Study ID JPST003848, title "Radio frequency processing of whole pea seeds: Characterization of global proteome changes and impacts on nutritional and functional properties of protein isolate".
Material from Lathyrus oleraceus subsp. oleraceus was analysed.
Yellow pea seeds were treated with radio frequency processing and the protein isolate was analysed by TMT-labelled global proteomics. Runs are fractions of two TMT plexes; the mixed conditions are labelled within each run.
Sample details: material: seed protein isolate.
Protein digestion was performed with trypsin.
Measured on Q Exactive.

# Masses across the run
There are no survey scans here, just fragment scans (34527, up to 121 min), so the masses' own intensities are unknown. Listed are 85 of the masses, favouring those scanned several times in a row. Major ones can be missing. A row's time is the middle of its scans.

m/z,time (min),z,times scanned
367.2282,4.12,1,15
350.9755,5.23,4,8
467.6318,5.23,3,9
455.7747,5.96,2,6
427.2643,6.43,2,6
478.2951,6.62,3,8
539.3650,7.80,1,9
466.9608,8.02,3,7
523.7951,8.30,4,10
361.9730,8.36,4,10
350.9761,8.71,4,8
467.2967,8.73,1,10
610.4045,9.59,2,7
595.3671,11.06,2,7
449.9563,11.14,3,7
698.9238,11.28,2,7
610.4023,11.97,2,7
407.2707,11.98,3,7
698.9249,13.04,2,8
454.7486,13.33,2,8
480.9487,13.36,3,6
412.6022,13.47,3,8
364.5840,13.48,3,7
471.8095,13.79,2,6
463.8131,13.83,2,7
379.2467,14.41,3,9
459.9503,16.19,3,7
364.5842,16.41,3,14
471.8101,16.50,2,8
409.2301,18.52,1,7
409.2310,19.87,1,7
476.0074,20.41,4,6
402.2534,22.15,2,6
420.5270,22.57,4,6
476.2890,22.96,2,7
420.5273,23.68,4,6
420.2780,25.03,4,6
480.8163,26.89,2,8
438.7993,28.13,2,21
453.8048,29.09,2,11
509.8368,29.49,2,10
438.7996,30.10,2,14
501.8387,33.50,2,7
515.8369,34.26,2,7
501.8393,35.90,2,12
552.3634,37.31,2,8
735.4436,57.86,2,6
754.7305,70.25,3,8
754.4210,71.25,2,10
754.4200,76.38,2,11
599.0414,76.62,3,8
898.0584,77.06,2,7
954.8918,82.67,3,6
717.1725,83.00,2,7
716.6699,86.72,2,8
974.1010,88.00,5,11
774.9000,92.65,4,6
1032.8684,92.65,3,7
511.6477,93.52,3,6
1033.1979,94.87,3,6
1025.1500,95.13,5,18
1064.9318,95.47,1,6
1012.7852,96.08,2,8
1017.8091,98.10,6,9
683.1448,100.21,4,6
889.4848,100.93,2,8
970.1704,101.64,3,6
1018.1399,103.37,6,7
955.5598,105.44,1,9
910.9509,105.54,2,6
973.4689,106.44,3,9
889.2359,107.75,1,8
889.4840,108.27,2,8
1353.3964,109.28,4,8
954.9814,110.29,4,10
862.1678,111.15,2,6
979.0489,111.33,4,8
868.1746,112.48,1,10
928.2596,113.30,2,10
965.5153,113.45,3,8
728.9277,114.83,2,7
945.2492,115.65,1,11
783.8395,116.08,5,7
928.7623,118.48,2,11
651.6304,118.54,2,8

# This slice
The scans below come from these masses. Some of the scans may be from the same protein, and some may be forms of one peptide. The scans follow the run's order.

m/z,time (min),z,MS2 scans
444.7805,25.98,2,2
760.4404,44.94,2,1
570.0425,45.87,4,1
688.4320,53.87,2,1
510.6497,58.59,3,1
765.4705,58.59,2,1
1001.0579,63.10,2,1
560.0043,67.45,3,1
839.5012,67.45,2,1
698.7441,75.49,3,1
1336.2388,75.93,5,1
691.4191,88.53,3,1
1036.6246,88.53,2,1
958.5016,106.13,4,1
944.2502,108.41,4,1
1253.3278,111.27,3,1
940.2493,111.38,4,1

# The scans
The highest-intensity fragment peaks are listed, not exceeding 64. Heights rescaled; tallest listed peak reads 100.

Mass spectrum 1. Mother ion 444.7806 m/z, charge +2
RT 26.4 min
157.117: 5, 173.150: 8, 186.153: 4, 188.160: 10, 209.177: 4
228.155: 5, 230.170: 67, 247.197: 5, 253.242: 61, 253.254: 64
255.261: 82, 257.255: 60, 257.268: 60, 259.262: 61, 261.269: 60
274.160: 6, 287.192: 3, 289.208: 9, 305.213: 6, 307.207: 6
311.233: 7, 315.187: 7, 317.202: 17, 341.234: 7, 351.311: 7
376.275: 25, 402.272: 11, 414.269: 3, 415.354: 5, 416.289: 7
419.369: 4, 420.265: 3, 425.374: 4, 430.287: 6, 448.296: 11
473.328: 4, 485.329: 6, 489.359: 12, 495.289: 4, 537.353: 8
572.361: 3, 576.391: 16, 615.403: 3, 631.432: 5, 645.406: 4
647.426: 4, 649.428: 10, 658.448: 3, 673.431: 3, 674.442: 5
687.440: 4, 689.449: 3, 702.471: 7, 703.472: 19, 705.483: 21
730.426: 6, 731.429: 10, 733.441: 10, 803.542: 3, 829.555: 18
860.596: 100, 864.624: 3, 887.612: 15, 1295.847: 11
Sequence: none found

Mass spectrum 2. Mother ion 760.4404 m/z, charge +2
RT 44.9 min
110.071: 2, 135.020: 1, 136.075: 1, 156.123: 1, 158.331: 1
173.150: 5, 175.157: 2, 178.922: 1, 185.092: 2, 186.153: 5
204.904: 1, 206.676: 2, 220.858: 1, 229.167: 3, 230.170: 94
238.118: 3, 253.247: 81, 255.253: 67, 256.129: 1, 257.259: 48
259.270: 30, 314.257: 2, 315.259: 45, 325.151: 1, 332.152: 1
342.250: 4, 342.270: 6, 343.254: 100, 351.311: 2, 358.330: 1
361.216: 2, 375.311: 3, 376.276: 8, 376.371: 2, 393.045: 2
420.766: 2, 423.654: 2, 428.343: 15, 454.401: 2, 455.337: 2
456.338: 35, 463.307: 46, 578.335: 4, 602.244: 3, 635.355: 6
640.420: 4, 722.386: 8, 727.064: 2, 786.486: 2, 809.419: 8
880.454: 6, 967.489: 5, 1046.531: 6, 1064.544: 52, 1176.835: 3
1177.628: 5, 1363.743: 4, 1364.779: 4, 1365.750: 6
Sequence: [+229.1629]-LIPSASSGDSK[+229.1629]
Assignment confidence: firm, 99%
Source protein: 14-3-3-like protein (P46266)
Fragment assignments: 376.276 is y1, 463.307 is y2, 578.335 is y3, 635.355 is y4, 722.386 is y5, 809.419 is y6, 880.454 is y7, 967.489 is y8, 1064.544 is y9, 1177.628 is y10, 343.254 is b1, 456.338 is b2, 640.420 is b4, 1046.531 is y9-H2O, 315.259 is a1, 428.343 is a2, 185.092 is int PS, 238.118 is int PSA-H2O, 256.129 is int PSA, 230.170 is tag ion

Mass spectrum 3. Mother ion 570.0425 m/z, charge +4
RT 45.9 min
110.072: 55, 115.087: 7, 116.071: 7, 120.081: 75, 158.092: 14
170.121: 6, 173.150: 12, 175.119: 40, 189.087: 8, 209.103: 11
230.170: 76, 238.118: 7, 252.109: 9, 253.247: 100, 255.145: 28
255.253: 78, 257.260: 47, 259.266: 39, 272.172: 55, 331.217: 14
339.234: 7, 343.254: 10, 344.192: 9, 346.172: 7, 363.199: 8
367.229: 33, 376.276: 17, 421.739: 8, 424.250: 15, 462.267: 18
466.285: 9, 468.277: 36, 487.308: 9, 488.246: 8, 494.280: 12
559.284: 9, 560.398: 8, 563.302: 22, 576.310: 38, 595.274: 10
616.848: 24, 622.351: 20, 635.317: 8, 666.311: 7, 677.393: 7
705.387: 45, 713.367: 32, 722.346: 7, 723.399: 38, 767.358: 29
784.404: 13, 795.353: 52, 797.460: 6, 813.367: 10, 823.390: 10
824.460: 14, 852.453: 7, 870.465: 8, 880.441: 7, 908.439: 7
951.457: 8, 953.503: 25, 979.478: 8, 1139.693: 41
Sequence: [+229.1629]-HTPGTFTNQLQTSFSEPR
Assignment confidence: firm, 99%
Source protein: Small ribosomal subunit protein uS2 (KIW84_023188, A0A9D4YD50)
Fragment assignments: 175.119 is y1, 272.172 is y2, 488.246 is y4, 635.317 is y5, 722.346 is y6, 823.390 is y7, 951.457 is y8, 367.229 is b1, 468.277 is b2, 622.351 is b4, 723.399 is b5, 870.465 is b6, 158.092 is y1-NH3, 255.145 is y2-NH3, 705.387 is b5-H2O, 852.453 is b6-H2O, 953.503 is b7-H2O, 339.234 is a1, 110.072 is H immonium, 120.081 is F immonium, 230.170 is tag ion

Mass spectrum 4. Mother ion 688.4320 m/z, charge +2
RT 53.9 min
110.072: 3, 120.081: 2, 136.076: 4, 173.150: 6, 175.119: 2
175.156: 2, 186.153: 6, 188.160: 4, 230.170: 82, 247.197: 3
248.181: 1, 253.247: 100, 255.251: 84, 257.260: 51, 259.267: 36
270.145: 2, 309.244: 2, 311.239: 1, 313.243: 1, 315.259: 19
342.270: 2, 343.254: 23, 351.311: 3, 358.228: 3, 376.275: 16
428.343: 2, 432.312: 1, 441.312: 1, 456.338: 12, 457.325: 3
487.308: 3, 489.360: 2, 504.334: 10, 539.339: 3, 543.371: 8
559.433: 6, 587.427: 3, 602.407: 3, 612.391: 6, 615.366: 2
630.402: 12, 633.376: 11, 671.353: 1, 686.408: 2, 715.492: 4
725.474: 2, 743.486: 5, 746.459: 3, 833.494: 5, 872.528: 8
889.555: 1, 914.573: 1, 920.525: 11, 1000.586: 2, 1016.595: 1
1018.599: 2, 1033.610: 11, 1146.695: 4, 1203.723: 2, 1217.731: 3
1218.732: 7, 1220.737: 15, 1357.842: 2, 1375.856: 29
Sequence: [+229.1629]-IISSIEQK[+229.1629]
Assignment confidence: fair, 70%
Lower-ranked matches: [+229.1629]-ILSSIEQK[+229.1629] - speculative, 30%
The sequence fits with Ile and with Leu.
Source protein: 14-3-3-like protein (P46266)
Fragment assignments, taking the likeliest candidate: 376.275 is y1, 504.334 is y2, 633.376 is y3, 746.459 is y4, 833.494 is y5, 920.525 is y6, 1033.610 is y7, 343.254 is b1, 456.338 is b2, 543.371 is b3, 630.402 is b4, 743.486 is b5, 872.528 is b6, 1000.586 is b7, 487.308 is y2-NH3, 615.366 is y3-H2O, 612.391 is b4-H2O, 725.474 is b5-H2O, 315.259 is a1, 428.343 is a2, 602.407 is a4, 715.492 is a5, 1375.856 is parent, 230.170 is tag ion

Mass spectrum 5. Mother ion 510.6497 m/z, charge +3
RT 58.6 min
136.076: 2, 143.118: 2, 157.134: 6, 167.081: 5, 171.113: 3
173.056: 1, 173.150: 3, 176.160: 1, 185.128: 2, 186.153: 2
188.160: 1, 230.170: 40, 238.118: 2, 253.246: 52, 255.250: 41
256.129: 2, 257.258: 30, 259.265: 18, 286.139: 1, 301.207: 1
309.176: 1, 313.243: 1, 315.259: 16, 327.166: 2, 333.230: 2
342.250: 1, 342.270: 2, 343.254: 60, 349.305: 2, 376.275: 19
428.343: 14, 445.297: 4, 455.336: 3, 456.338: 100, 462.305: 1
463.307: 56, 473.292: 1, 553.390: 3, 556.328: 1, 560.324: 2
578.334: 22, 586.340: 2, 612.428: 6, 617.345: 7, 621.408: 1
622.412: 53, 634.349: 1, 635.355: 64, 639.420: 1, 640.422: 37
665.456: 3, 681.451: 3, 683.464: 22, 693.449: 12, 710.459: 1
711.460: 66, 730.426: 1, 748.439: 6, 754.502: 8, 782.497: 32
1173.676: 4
Sequence: [+229.1629]-LIPSAALGDSK[+229.1629]
Assignment confidence: firm, 99%
Source protein: a variant or close relative of 14-3-3-like protein (P46266)
Fragment assignments: 376.275 is y1, 463.307 is y2, 578.334 is y3, 635.355 is y4, 748.439 is y5, 343.254 is b1, 456.338 is b2, 553.390 is b3, 640.422 is b4, 711.460 is b5, 782.497 is b6, 445.297 is y2-H2O, 560.324 is y3-H2O, 617.345 is y4-H2O, 309.176 is y4-H2O++, 730.426 is y5-H2O, 622.412 is b4-H2O, 693.449 is b5-H2O, 315.259 is a1, 428.343 is a2, 612.428 is a4, 683.464 is a5, 754.502 is a6, 143.118 is int LG-CO, 157.134 is int AL-CO, 171.113 is int LG, 173.056 is int GD, 185.128 is int AL, 238.118 is int PSA-H2O, 256.129 is int PSA, 286.139 is int LGD, 327.166 is int PSAA, 230.170 is tag ion

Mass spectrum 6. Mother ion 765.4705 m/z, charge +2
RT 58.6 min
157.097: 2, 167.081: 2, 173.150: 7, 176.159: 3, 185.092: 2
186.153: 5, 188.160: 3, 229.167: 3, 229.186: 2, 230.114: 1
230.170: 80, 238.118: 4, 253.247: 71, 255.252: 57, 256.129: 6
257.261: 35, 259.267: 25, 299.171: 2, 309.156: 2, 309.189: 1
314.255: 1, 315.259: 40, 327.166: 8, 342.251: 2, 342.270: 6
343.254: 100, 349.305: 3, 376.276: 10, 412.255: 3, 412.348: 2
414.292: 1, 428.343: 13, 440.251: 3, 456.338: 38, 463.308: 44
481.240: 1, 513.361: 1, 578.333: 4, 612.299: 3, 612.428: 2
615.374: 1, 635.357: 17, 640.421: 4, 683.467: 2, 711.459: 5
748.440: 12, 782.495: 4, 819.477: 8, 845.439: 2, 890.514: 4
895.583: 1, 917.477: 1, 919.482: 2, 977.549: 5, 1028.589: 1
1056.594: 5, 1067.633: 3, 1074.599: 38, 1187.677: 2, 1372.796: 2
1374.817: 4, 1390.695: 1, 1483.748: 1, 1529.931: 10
Same neutral mass as scan 5, in a different charge state and at about the same time. Shared peaks include that scan's b4, b5, b6, y1, y2, y3, y4 and y5.
Sequence: [+229.1629]-LIPSAALGDSK[+229.1629]
Assignment confidence: firm, 99%
Source protein: a variant or close relative of 14-3-3-like protein (P46266)
Fragment assignments: 376.276 is y1, 463.308 is y2, 578.333 is y3, 635.357 is y4, 748.440 is y5, 819.477 is y6, 890.514 is y7, 977.549 is y8, 1074.599 is y9, 1187.677 is y10, 343.254 is b1, 456.338 is b2, 640.421 is b4, 711.459 is b5, 782.495 is b6, 895.583 is b7, 1067.633 is b9, 1056.594 is y9-H2O, 315.259 is a1, 428.343 is a2, 612.428 is a4, 683.467 is a5, 1529.931 is parent, 157.097 is int PS-CO, 167.081 is int PS-H2O, 185.092 is int PS, 230.114 is int SAA, 238.118 is int PSA-H2O, 256.129 is int PSA, 327.166 is int PSAA, 440.251 is int PSAAL, 230.170 is tag ion

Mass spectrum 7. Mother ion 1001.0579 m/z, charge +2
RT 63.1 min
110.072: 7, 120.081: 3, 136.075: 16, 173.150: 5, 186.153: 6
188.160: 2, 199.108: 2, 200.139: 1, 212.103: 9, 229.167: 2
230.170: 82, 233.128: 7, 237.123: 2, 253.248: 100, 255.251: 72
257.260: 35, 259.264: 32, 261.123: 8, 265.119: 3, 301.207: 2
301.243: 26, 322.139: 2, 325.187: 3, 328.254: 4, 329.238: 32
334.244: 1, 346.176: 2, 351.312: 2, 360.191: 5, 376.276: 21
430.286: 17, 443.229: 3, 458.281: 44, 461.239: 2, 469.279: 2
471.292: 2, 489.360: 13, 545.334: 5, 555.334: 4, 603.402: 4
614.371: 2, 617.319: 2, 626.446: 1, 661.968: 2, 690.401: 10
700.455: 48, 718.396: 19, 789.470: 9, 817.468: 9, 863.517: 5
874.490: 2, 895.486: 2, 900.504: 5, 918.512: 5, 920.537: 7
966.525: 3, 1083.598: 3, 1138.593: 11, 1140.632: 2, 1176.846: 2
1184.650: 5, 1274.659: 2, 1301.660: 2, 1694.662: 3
Sequence: [+229.1629]-VEPYVTYGYPNLK[+229.1629]
Assignment confidence: firm, 99%
Source protein: 60S ribosomal protein L7-4 (KIW84_013959, A0A9D5GYW1)
Fragment assignments: 376.276 is y1, 489.360 is y2, 603.402 is y3, 700.455 is y4, 863.517 is y5, 920.537 is y6, 1083.598 is y7, 1184.650 is y8, 329.238 is b1, 458.281 is b2, 555.334 is b3, 718.396 is b4, 817.468 is b5, 918.512 is b6, 1138.593 is b8, 1301.660 is b9, 900.504 is b6-H2O, 301.243 is a1, 430.286 is a2, 690.401 is a4, 789.470 is a5, 322.139 is int TYG, 325.187 is int PNL, 360.191 is int PYV, 461.239 is int PYVT, 136.075 is Y immonium, 230.170 is tag ion

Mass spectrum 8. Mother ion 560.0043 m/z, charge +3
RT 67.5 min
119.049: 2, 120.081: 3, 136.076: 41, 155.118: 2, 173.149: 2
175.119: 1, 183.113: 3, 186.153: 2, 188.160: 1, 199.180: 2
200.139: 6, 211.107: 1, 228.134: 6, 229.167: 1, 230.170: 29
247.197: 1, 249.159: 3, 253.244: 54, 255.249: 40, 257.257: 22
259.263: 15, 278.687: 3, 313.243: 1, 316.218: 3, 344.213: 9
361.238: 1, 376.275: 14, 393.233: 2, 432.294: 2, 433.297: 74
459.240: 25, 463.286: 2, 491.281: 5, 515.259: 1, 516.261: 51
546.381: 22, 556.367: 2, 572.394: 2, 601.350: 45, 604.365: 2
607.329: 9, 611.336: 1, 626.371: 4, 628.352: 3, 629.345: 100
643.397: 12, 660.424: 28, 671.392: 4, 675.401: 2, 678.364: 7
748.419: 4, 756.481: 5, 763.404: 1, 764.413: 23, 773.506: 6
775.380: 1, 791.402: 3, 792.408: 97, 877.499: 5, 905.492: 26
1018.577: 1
Sequence: [+229.1629]-NDGIYIINLGK[+229.1629]
Assignment confidence: firm, 99%
Source protein: Small ribosomal subunit protein uS2 (KIW84_023188, A0A9D4YD50)
Fragment assignments: 376.275 is y1, 433.297 is y2, 546.381 is y3, 660.424 is y4, 773.506 is y5, 344.213 is b1, 459.240 is b2, 516.261 is b3, 629.345 is b4, 792.408 is b5, 905.492 is b6, 1018.577 is b7, 643.397 is y4-NH3, 756.481 is y5-NH3, 611.336 is b4-H2O, 775.380 is b5-NH3, 316.218 is a1, 601.350 is a4, 764.413 is a5, 877.499 is a6, 200.139 is int IN-CO, 228.134 is int IN, 136.076 is Y immonium, 230.170 is tag ion

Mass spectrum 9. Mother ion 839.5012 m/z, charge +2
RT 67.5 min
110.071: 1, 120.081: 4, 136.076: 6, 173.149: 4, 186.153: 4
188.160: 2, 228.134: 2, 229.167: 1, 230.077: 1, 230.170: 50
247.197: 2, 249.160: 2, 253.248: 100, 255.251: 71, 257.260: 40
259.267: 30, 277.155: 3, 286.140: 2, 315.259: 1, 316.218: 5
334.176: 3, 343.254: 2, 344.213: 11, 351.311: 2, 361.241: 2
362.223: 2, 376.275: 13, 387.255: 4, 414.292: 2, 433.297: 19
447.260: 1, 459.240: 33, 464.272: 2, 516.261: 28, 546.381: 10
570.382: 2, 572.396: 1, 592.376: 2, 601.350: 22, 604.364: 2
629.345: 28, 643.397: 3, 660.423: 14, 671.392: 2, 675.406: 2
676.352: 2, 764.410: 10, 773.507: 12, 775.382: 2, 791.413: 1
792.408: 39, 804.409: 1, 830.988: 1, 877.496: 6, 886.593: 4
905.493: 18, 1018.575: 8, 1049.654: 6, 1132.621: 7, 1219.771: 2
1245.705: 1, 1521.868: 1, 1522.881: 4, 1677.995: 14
Same neutral mass as scan 8, at another charge and at about the same time. Recurring here: that scan's b5, b6, b7, y1, y2, y3, y4 and y5.
Sequence: [+229.1629]-NDGIYIINLGK[+229.1629]
Assignment confidence: firm, 99%
Source protein: Small ribosomal subunit protein uS2 (KIW84_023188, A0A9D4YD50)
Fragment assignments: 376.275 is y1, 433.297 is y2, 546.381 is y3, 660.423 is y4, 773.507 is y5, 387.255 is y5++, 886.593 is y6, 1049.654 is y7, 1219.771 is y9, 344.213 is b1, 459.240 is b2, 516.261 is b3, 629.345 is b4, 792.408 is b5, 905.493 is b6, 1018.575 is b7, 1132.621 is b8, 1245.705 is b9, 643.397 is y4-NH3, 775.382 is b5-NH3, 316.218 is a1, 601.350 is a4, 764.410 is a5, 877.496 is a6, 830.988 is parent-NH3++, 1677.995 is parent, 228.134 is int IN, 249.160 is int IY-CO, 277.155 is int IY, 286.140 is int DGI, 334.176 is int GIY, 447.260 is int GIYI, 136.076 is Y immonium, 230.170 is tag ion

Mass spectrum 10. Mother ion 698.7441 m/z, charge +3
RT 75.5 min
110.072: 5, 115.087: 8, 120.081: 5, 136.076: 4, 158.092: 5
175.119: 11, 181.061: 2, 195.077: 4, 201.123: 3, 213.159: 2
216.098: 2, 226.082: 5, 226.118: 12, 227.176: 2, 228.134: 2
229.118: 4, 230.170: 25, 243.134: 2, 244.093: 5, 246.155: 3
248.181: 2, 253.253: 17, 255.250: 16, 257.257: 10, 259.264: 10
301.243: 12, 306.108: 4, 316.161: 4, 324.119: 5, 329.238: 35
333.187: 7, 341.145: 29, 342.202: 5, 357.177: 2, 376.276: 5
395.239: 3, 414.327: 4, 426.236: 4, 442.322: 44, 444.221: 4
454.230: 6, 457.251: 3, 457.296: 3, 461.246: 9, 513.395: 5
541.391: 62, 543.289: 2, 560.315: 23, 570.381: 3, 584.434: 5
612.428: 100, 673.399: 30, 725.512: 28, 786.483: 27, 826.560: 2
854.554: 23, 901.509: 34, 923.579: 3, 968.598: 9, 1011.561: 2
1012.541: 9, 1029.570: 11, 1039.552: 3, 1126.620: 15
Sequence: [+229.1629]-VIVAIENPQDIIVQSAR
Assignment confidence: firm, 99%
Source protein: Small ribosomal subunit protein uS2 (KIW84_023188, A0A9D4YD50)
Fragment assignments: 175.119 is y1, 246.155 is y2, 333.187 is y3, 461.246 is y4, 560.315 is y5, 673.399 is y6, 786.483 is y7, 901.509 is y8, 1029.570 is y9, 1126.620 is y10, 329.238 is b1, 442.322 is b2, 541.391 is b3, 612.428 is b4, 725.512 is b5, 854.554 is b6, 968.598 is b7, 158.092 is y1-NH3, 316.161 is y3-NH3, 444.221 is y4-NH3, 543.289 is y5-NH3, 1011.561 is y9-H2O, 1012.541 is y9-NH3, 301.243 is a1, 414.327 is a2, 513.395 is a3, 584.434 is a4, 826.560 is a6, 201.123 is int DI-CO, 213.159 is int IV, 216.098 is int QS, 226.082 is int EN-H2O, 226.118 is int PQ, 227.176 is int II, 228.134 is int VQ, 229.118 is int DI, 243.134 is int IE, 244.093 is int EN, 341.145 is int ENP, 342.202 is int DII, 357.177 is int IEN, 454.230 is int IENP, 230.170 is tag ion

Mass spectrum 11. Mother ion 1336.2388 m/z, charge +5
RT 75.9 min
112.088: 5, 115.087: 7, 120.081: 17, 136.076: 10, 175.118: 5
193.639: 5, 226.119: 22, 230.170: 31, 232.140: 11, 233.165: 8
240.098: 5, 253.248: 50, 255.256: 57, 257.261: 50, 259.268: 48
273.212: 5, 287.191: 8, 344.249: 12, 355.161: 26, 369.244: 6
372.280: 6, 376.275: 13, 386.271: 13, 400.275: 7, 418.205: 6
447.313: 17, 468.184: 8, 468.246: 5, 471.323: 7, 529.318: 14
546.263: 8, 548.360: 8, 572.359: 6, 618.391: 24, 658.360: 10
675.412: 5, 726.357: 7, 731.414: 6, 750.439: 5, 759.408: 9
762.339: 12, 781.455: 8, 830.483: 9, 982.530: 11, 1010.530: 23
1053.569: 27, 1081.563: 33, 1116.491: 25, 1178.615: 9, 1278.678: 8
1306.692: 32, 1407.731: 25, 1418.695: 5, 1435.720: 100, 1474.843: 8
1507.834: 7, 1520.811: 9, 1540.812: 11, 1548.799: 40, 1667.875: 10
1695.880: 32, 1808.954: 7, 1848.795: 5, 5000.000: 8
Sequence: unknown

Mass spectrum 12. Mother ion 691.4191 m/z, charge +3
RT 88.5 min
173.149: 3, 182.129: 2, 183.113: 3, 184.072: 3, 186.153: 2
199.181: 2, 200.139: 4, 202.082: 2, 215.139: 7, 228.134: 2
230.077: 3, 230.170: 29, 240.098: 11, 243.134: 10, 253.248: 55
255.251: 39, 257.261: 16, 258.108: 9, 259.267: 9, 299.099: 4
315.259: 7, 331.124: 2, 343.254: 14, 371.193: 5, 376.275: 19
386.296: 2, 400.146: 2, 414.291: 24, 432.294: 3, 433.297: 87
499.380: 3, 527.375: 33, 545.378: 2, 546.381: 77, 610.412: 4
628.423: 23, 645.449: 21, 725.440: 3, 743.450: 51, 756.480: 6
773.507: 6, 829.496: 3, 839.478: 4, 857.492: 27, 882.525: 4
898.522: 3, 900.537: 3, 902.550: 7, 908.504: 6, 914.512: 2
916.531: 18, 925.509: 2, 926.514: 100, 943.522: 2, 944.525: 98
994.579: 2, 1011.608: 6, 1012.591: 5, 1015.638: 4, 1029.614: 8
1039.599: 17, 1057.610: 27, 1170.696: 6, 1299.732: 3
Sequence: [+229.1629]-IALTDNSIIEQVLGK[+229.1629]
Assignment confidence: firm, 99%
Source protein: 60S ribosomal protein L7-4 (KIW84_013959, A0A9D5GYW1)
Fragment assignments: 376.275 is y1, 433.297 is y2, 546.381 is y3, 645.449 is y4, 773.507 is y5, 902.550 is y6, 1015.638 is y7, 343.254 is b1, 414.291 is b2, 527.375 is b3, 628.423 is b4, 743.450 is b5, 857.492 is b6, 944.525 is b7, 1057.610 is b8, 1170.696 is b9, 1299.732 is b10, 756.480 is y5-NH3, 610.412 is b4-H2O, 725.440 is b5-H2O, 839.478 is b6-H2O, 926.514 is b7-H2O, 1039.599 is b8-H2O, 315.259 is a1, 386.296 is a2, 499.380 is a3, 829.496 is a6, 916.531 is a7, 1029.614 is a8, 184.072 is int NS-H2O, 200.139 is int QV-CO, 202.082 is int NS, 215.139 is int LT, 228.134 is int QV, 230.077 is int DN, 240.098 is int EQ-H2O, 243.134 is int IE, 258.108 is int EQ, 331.124 is int TDN, 371.193 is int IEQ, 230.170 is tag ion

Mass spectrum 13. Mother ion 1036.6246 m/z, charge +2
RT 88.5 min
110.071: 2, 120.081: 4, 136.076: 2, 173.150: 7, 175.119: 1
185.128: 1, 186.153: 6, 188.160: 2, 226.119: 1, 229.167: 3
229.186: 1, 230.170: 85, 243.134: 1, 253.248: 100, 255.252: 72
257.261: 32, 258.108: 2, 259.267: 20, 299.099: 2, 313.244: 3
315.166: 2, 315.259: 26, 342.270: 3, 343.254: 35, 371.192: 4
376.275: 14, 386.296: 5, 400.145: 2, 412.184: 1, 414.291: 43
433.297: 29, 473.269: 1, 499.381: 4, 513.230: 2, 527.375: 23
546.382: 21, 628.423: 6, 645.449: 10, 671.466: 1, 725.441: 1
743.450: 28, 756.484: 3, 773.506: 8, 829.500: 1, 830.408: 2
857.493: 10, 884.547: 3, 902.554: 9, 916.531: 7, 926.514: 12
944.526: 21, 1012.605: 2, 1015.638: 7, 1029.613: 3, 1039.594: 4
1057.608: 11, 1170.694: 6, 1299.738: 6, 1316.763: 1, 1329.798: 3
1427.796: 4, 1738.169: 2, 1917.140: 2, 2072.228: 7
Same neutral mass as scan 12, in a different charge state and at about the same time. The peaks in common include that scan's b10, y1, y2, y3, y4, y5, y6 and y7.
Sequence: [+229.1629]-IALTDNSIIEQVLGK[+229.1629]
Assignment confidence: firm, 99%
Source protein: 60S ribosomal protein L7-4 (KIW84_013959, A0A9D5GYW1)
Fragment assignments: 376.275 is y1, 433.297 is y2, 546.382 is y3, 645.449 is y4, 773.506 is y5, 902.554 is y6, 1015.638 is y7, 1329.798 is y10, 343.254 is b1, 414.291 is b2, 527.375 is b3, 628.423 is b4, 743.450 is b5, 857.493 is b6, 944.526 is b7, 1057.608 is b8, 1170.694 is b9, 1299.738 is b10, 1427.796 is b11, 756.484 is y5-NH3, 884.547 is y6-H2O, 725.441 is b5-H2O, 926.514 is b7-H2O, 1039.594 is b8-H2O, 315.259 is a1, 386.296 is a2, 499.381 is a3, 829.500 is a6, 916.531 is a7, 1029.613 is a8, 2072.228 is parent, 185.128 is int AL, 243.134 is int IE, 258.108 is int EQ, 315.166 is int NSI, 371.192 is int IEQ, 230.170 is tag ion

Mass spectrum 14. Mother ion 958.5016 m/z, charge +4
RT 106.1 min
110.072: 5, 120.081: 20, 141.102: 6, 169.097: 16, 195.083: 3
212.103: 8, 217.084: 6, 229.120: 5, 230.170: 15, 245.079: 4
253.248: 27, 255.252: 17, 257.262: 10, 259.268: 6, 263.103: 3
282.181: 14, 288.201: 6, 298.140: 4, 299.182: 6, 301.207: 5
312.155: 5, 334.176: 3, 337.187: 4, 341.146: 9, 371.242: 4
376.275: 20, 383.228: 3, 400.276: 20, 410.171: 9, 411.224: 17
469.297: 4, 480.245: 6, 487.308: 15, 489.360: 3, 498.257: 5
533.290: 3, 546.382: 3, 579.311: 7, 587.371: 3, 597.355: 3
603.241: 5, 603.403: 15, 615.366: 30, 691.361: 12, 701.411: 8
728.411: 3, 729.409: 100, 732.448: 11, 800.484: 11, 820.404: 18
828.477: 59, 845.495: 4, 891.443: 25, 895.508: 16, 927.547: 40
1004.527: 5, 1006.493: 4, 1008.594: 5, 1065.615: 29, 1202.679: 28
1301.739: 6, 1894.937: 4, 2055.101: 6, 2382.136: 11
Sequence: [+229.1629]-QAFDEAISELDTLNEESYK[+229.1629]DSTLIMQLLR
Assignment confidence: tentative, 60%
Lower-ranked matches: something else - tentative, 40%
Source protein: a variant or close relative of 14-3-3-like protein (P46266), if the peptide is right
Fragment assignments: 288.201 is y2, 2055.101 is y15, 691.361 is b4, 820.404 is b5, 891.443 is b6, 1004.527 is b7, 120.081 is F immonium, 230.170 is tag ion
Looks chimeric with: [+229.1629]-AVSQNVVPALESVFFDLNFTPNEFDSFDEVHGLYEGGIK[+229.1629], charge 5, m/z 958.69; its peaks: 376.275 is y1, 400.276 is b2, 487.308 is b3, 489.360 is y2, 546.382 is y3, 603.403 is y4, 615.366 is b4, 729.409 is b5, 732.448 is y5, 828.477 is b6, 895.508 is y6, 927.547 is b7, 1008.594 is y7, 1065.615 is y8, 1202.679 is y9, 1301.739 is y10, 1894.937 is y15, 2382.136 is y19

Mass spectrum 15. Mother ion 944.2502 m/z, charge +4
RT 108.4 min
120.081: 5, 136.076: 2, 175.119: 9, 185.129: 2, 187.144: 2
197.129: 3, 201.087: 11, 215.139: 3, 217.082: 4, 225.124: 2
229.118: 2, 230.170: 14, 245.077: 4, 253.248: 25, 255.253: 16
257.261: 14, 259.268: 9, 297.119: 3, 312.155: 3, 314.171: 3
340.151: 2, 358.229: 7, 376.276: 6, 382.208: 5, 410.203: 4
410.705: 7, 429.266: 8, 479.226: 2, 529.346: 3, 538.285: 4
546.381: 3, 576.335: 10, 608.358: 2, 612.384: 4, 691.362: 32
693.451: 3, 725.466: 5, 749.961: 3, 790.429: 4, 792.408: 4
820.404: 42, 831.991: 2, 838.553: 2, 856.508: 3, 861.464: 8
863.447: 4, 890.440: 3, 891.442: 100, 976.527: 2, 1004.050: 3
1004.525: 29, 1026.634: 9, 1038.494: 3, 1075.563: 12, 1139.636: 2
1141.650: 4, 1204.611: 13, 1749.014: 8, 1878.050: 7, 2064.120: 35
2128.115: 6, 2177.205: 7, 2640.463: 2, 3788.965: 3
Sequence: [+229.1629]-QAFDEAIAELDTLGEESYK[+229.1629]DSTLIM[+15.9949]QLLR
Assignment confidence: good, 90%
Source protein: 14-3-3-like protein (P46266)
Fragment assignments: 175.119 is y1, 529.346 is y4, 2128.115 is y16, 358.229 is b1, 429.266 is b2, 576.335 is b3, 691.362 is b4, 820.404 is b5, 891.442 is b6, 1004.525 is b7, 1075.563 is b8, 1204.611 is b9, 612.384 is y5-CH4SO, 725.466 is y6-CH4SO, 838.553 is y7-CH4SO, 1026.634 is y9-CH4SO, 1141.650 is y10-CH4SO, 1749.014 is y13-CH4SO, 1878.050 is y14-CH4SO, 2064.120 is y16-CH4SO, 2177.205 is y17-CH4SO, 792.408 is a5, 863.447 is a6, 976.527 is a7, 185.129 is int AI, 187.144 is int TL-CO, 197.129 is int TL-H2O, 201.087 is int EA, 215.139 is int TL, 217.082 is int DT, 229.118 is int LD, 245.077 is int DE, 314.171 is int EAI, 608.358 is int SYK[+229.1629], 120.081 is F immonium, 136.076 is Y immonium, 230.170 is tag ion

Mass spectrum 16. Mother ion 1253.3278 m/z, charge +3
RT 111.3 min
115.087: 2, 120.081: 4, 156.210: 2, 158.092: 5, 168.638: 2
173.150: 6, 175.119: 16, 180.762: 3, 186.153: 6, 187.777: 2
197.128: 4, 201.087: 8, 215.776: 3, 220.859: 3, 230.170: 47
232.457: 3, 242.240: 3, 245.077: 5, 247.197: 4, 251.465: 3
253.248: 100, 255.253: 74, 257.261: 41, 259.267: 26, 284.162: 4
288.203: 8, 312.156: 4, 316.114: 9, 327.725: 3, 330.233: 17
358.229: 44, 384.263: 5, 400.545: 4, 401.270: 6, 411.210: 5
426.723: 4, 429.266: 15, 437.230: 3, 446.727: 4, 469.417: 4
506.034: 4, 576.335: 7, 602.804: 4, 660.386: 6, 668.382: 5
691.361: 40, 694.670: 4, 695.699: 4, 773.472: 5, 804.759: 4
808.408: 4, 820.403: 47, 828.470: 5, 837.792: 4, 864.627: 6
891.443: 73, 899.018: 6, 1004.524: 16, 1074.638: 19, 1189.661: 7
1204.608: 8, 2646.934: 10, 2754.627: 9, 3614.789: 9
Compared with scan 15, this peptide measures about 16.01 Da lighter. Recurring here: scan 15's b2, b3, b4, b5, b6, b7, b9 and y1.
Sequence: [+229.1629]-QAFDEAIAELDTLGEESYK[+229.1629]DSTLIMQLLR
Assignment confidence: firm, 99%
Source protein: 14-3-3-like protein (P46266)
Fragment assignments: 175.119 is y1, 288.203 is y2, 660.386 is y5, 773.472 is y6, 1074.638 is y9, 1189.661 is y10, 899.018 is y13++, 358.229 is b1, 429.266 is b2, 576.335 is b3, 691.361 is b4, 820.403 is b5, 891.443 is b6, 1004.524 is b7, 1204.608 is b9, 158.092 is y1-NH3, 384.263 is y3-NH3, 330.233 is a1, 401.270 is a2, 201.087 is int EA, 245.077 is int DE, 316.114 is int DEA, 120.081 is F immonium, 230.170 is tag ion

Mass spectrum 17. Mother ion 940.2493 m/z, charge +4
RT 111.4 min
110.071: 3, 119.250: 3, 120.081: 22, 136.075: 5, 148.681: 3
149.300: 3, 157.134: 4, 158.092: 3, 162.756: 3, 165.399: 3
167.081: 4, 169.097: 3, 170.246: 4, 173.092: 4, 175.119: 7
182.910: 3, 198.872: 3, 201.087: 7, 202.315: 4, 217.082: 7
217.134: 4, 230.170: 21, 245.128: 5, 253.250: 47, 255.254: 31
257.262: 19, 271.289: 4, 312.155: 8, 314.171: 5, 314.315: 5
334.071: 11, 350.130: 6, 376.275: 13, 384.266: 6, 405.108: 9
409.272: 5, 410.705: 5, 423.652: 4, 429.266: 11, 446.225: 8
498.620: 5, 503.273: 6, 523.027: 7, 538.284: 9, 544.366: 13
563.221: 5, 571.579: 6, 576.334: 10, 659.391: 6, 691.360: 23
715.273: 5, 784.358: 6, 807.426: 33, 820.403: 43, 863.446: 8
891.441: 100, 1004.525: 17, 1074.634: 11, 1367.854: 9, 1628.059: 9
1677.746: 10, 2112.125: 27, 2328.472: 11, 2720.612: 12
The same neutral mass as scan 16, in a different charge state and at about the same time. Recurring here: that scan's b2, b3, b4, b5, b6, b7, y1 and y9.
Sequence: [+229.1629]-QAFDEAIAELDTLGEESYK[+229.1629]DSTLIMQLLR
Assignment confidence: good, 90%
Source protein: 14-3-3-like protein (P46266)
Fragment assignments: 175.119 is y1, 1074.634 is y9, 2112.125 is y16, 429.266 is b2, 576.334 is b3, 691.360 is b4, 820.403 is b5, 891.441 is b6, 1004.525 is b7, 158.092 is y1-NH3, 863.446 is a6, 173.092 is int EA-CO, 201.087 is int EA, 217.082 is int DT, 314.171 is int EAI, 120.081 is F immonium, 136.075 is Y immonium, 230.170 is tag ion

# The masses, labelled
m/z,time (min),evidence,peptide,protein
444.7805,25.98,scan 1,unlabelled,-
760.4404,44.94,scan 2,[+229.1629]-LIPSASSGDSK[+229.1629],14-3-3-like protein (P46266)
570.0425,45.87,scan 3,[+229.1629]-HTPGTFTNQLQTSFSEPR,Small ribosomal subunit protein uS2 (A0A9D4YD50)
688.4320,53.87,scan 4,[+229.1629]-IISSIEQK[+229.1629] (I or L uncertain),14-3-3-like protein (P46266)
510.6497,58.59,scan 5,[+229.1629]-LIPSAALGDSK[+229.1629],a variant or close relative of 14-3-3-like protein (P46266)
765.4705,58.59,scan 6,[+229.1629]-LIPSAALGDSK[+229.1629],a variant or close relative of 14-3-3-like protein (P46266)
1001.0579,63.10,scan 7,[+229.1629]-VEPYVTYGYPNLK[+229.1629],60S ribosomal protein L7-4 (A0A9D5GYW1)
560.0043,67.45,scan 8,[+229.1629]-NDGIYIINLGK[+229.1629],Small ribosomal subunit protein uS2 (A0A9D4YD50)
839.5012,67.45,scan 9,[+229.1629]-NDGIYIINLGK[+229.1629],Small ribosomal subunit protein uS2 (A0A9D4YD50)
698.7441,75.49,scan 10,[+229.1629]-VIVAIENPQDIIVQSAR,Small ribosomal subunit protein uS2 (A0A9D4YD50)
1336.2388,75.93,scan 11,unlabelled,-
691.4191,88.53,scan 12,[+229.1629]-IALTDNSIIEQVLGK[+229.1629],60S ribosomal protein L7-4 (A0A9D5GYW1)
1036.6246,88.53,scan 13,[+229.1629]-IALTDNSIIEQVLGK[+229.1629],60S ribosomal protein L7-4 (A0A9D5GYW1)
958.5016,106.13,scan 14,[+229.1629]-QAFDEAISELDTLNEESYK[+229.1629]DSTLIMQLLR (uncertain),"a variant or close relative of 14-3-3-like protein (P46266), if the peptide is right"
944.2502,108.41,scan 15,[+229.1629]-QAFDEAIAELDTLGEESYK[+229.1629]DSTLIM[+15.9949]QLLR,14-3-3-like protein (P46266)
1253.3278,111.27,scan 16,[+229.1629]-QAFDEAIAELDTLGEESYK[+229.1629]DSTLIMQLLR,14-3-3-like protein (P46266)
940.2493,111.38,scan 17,[+229.1629]-QAFDEAIAELDTLGEESYK[+229.1629]DSTLIMQLLR,14-3-3-like protein (P46266)

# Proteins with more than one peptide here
- Scans 2, 4, 5, 6, 15, 16 and 17: 4 peptides of 14-3-3-like protein (P46266) or of its close relatives. Scan 14 may belong here too.
- Scans 3, 8, 9 and 10: 3 peptides of Small ribosomal subunit protein uS2 (KIW84_023188, A0A9D4YD50). These scans cover residues 48-58, 69-85 and 108-125 of its 302 residues.
- Scans 7, 12 and 13: 2 peptides of 60S ribosomal protein L7-4 (KIW84_013959, A0A9D5GYW1). These scans cover residues 132-144 and 163-177 of its 244 residues.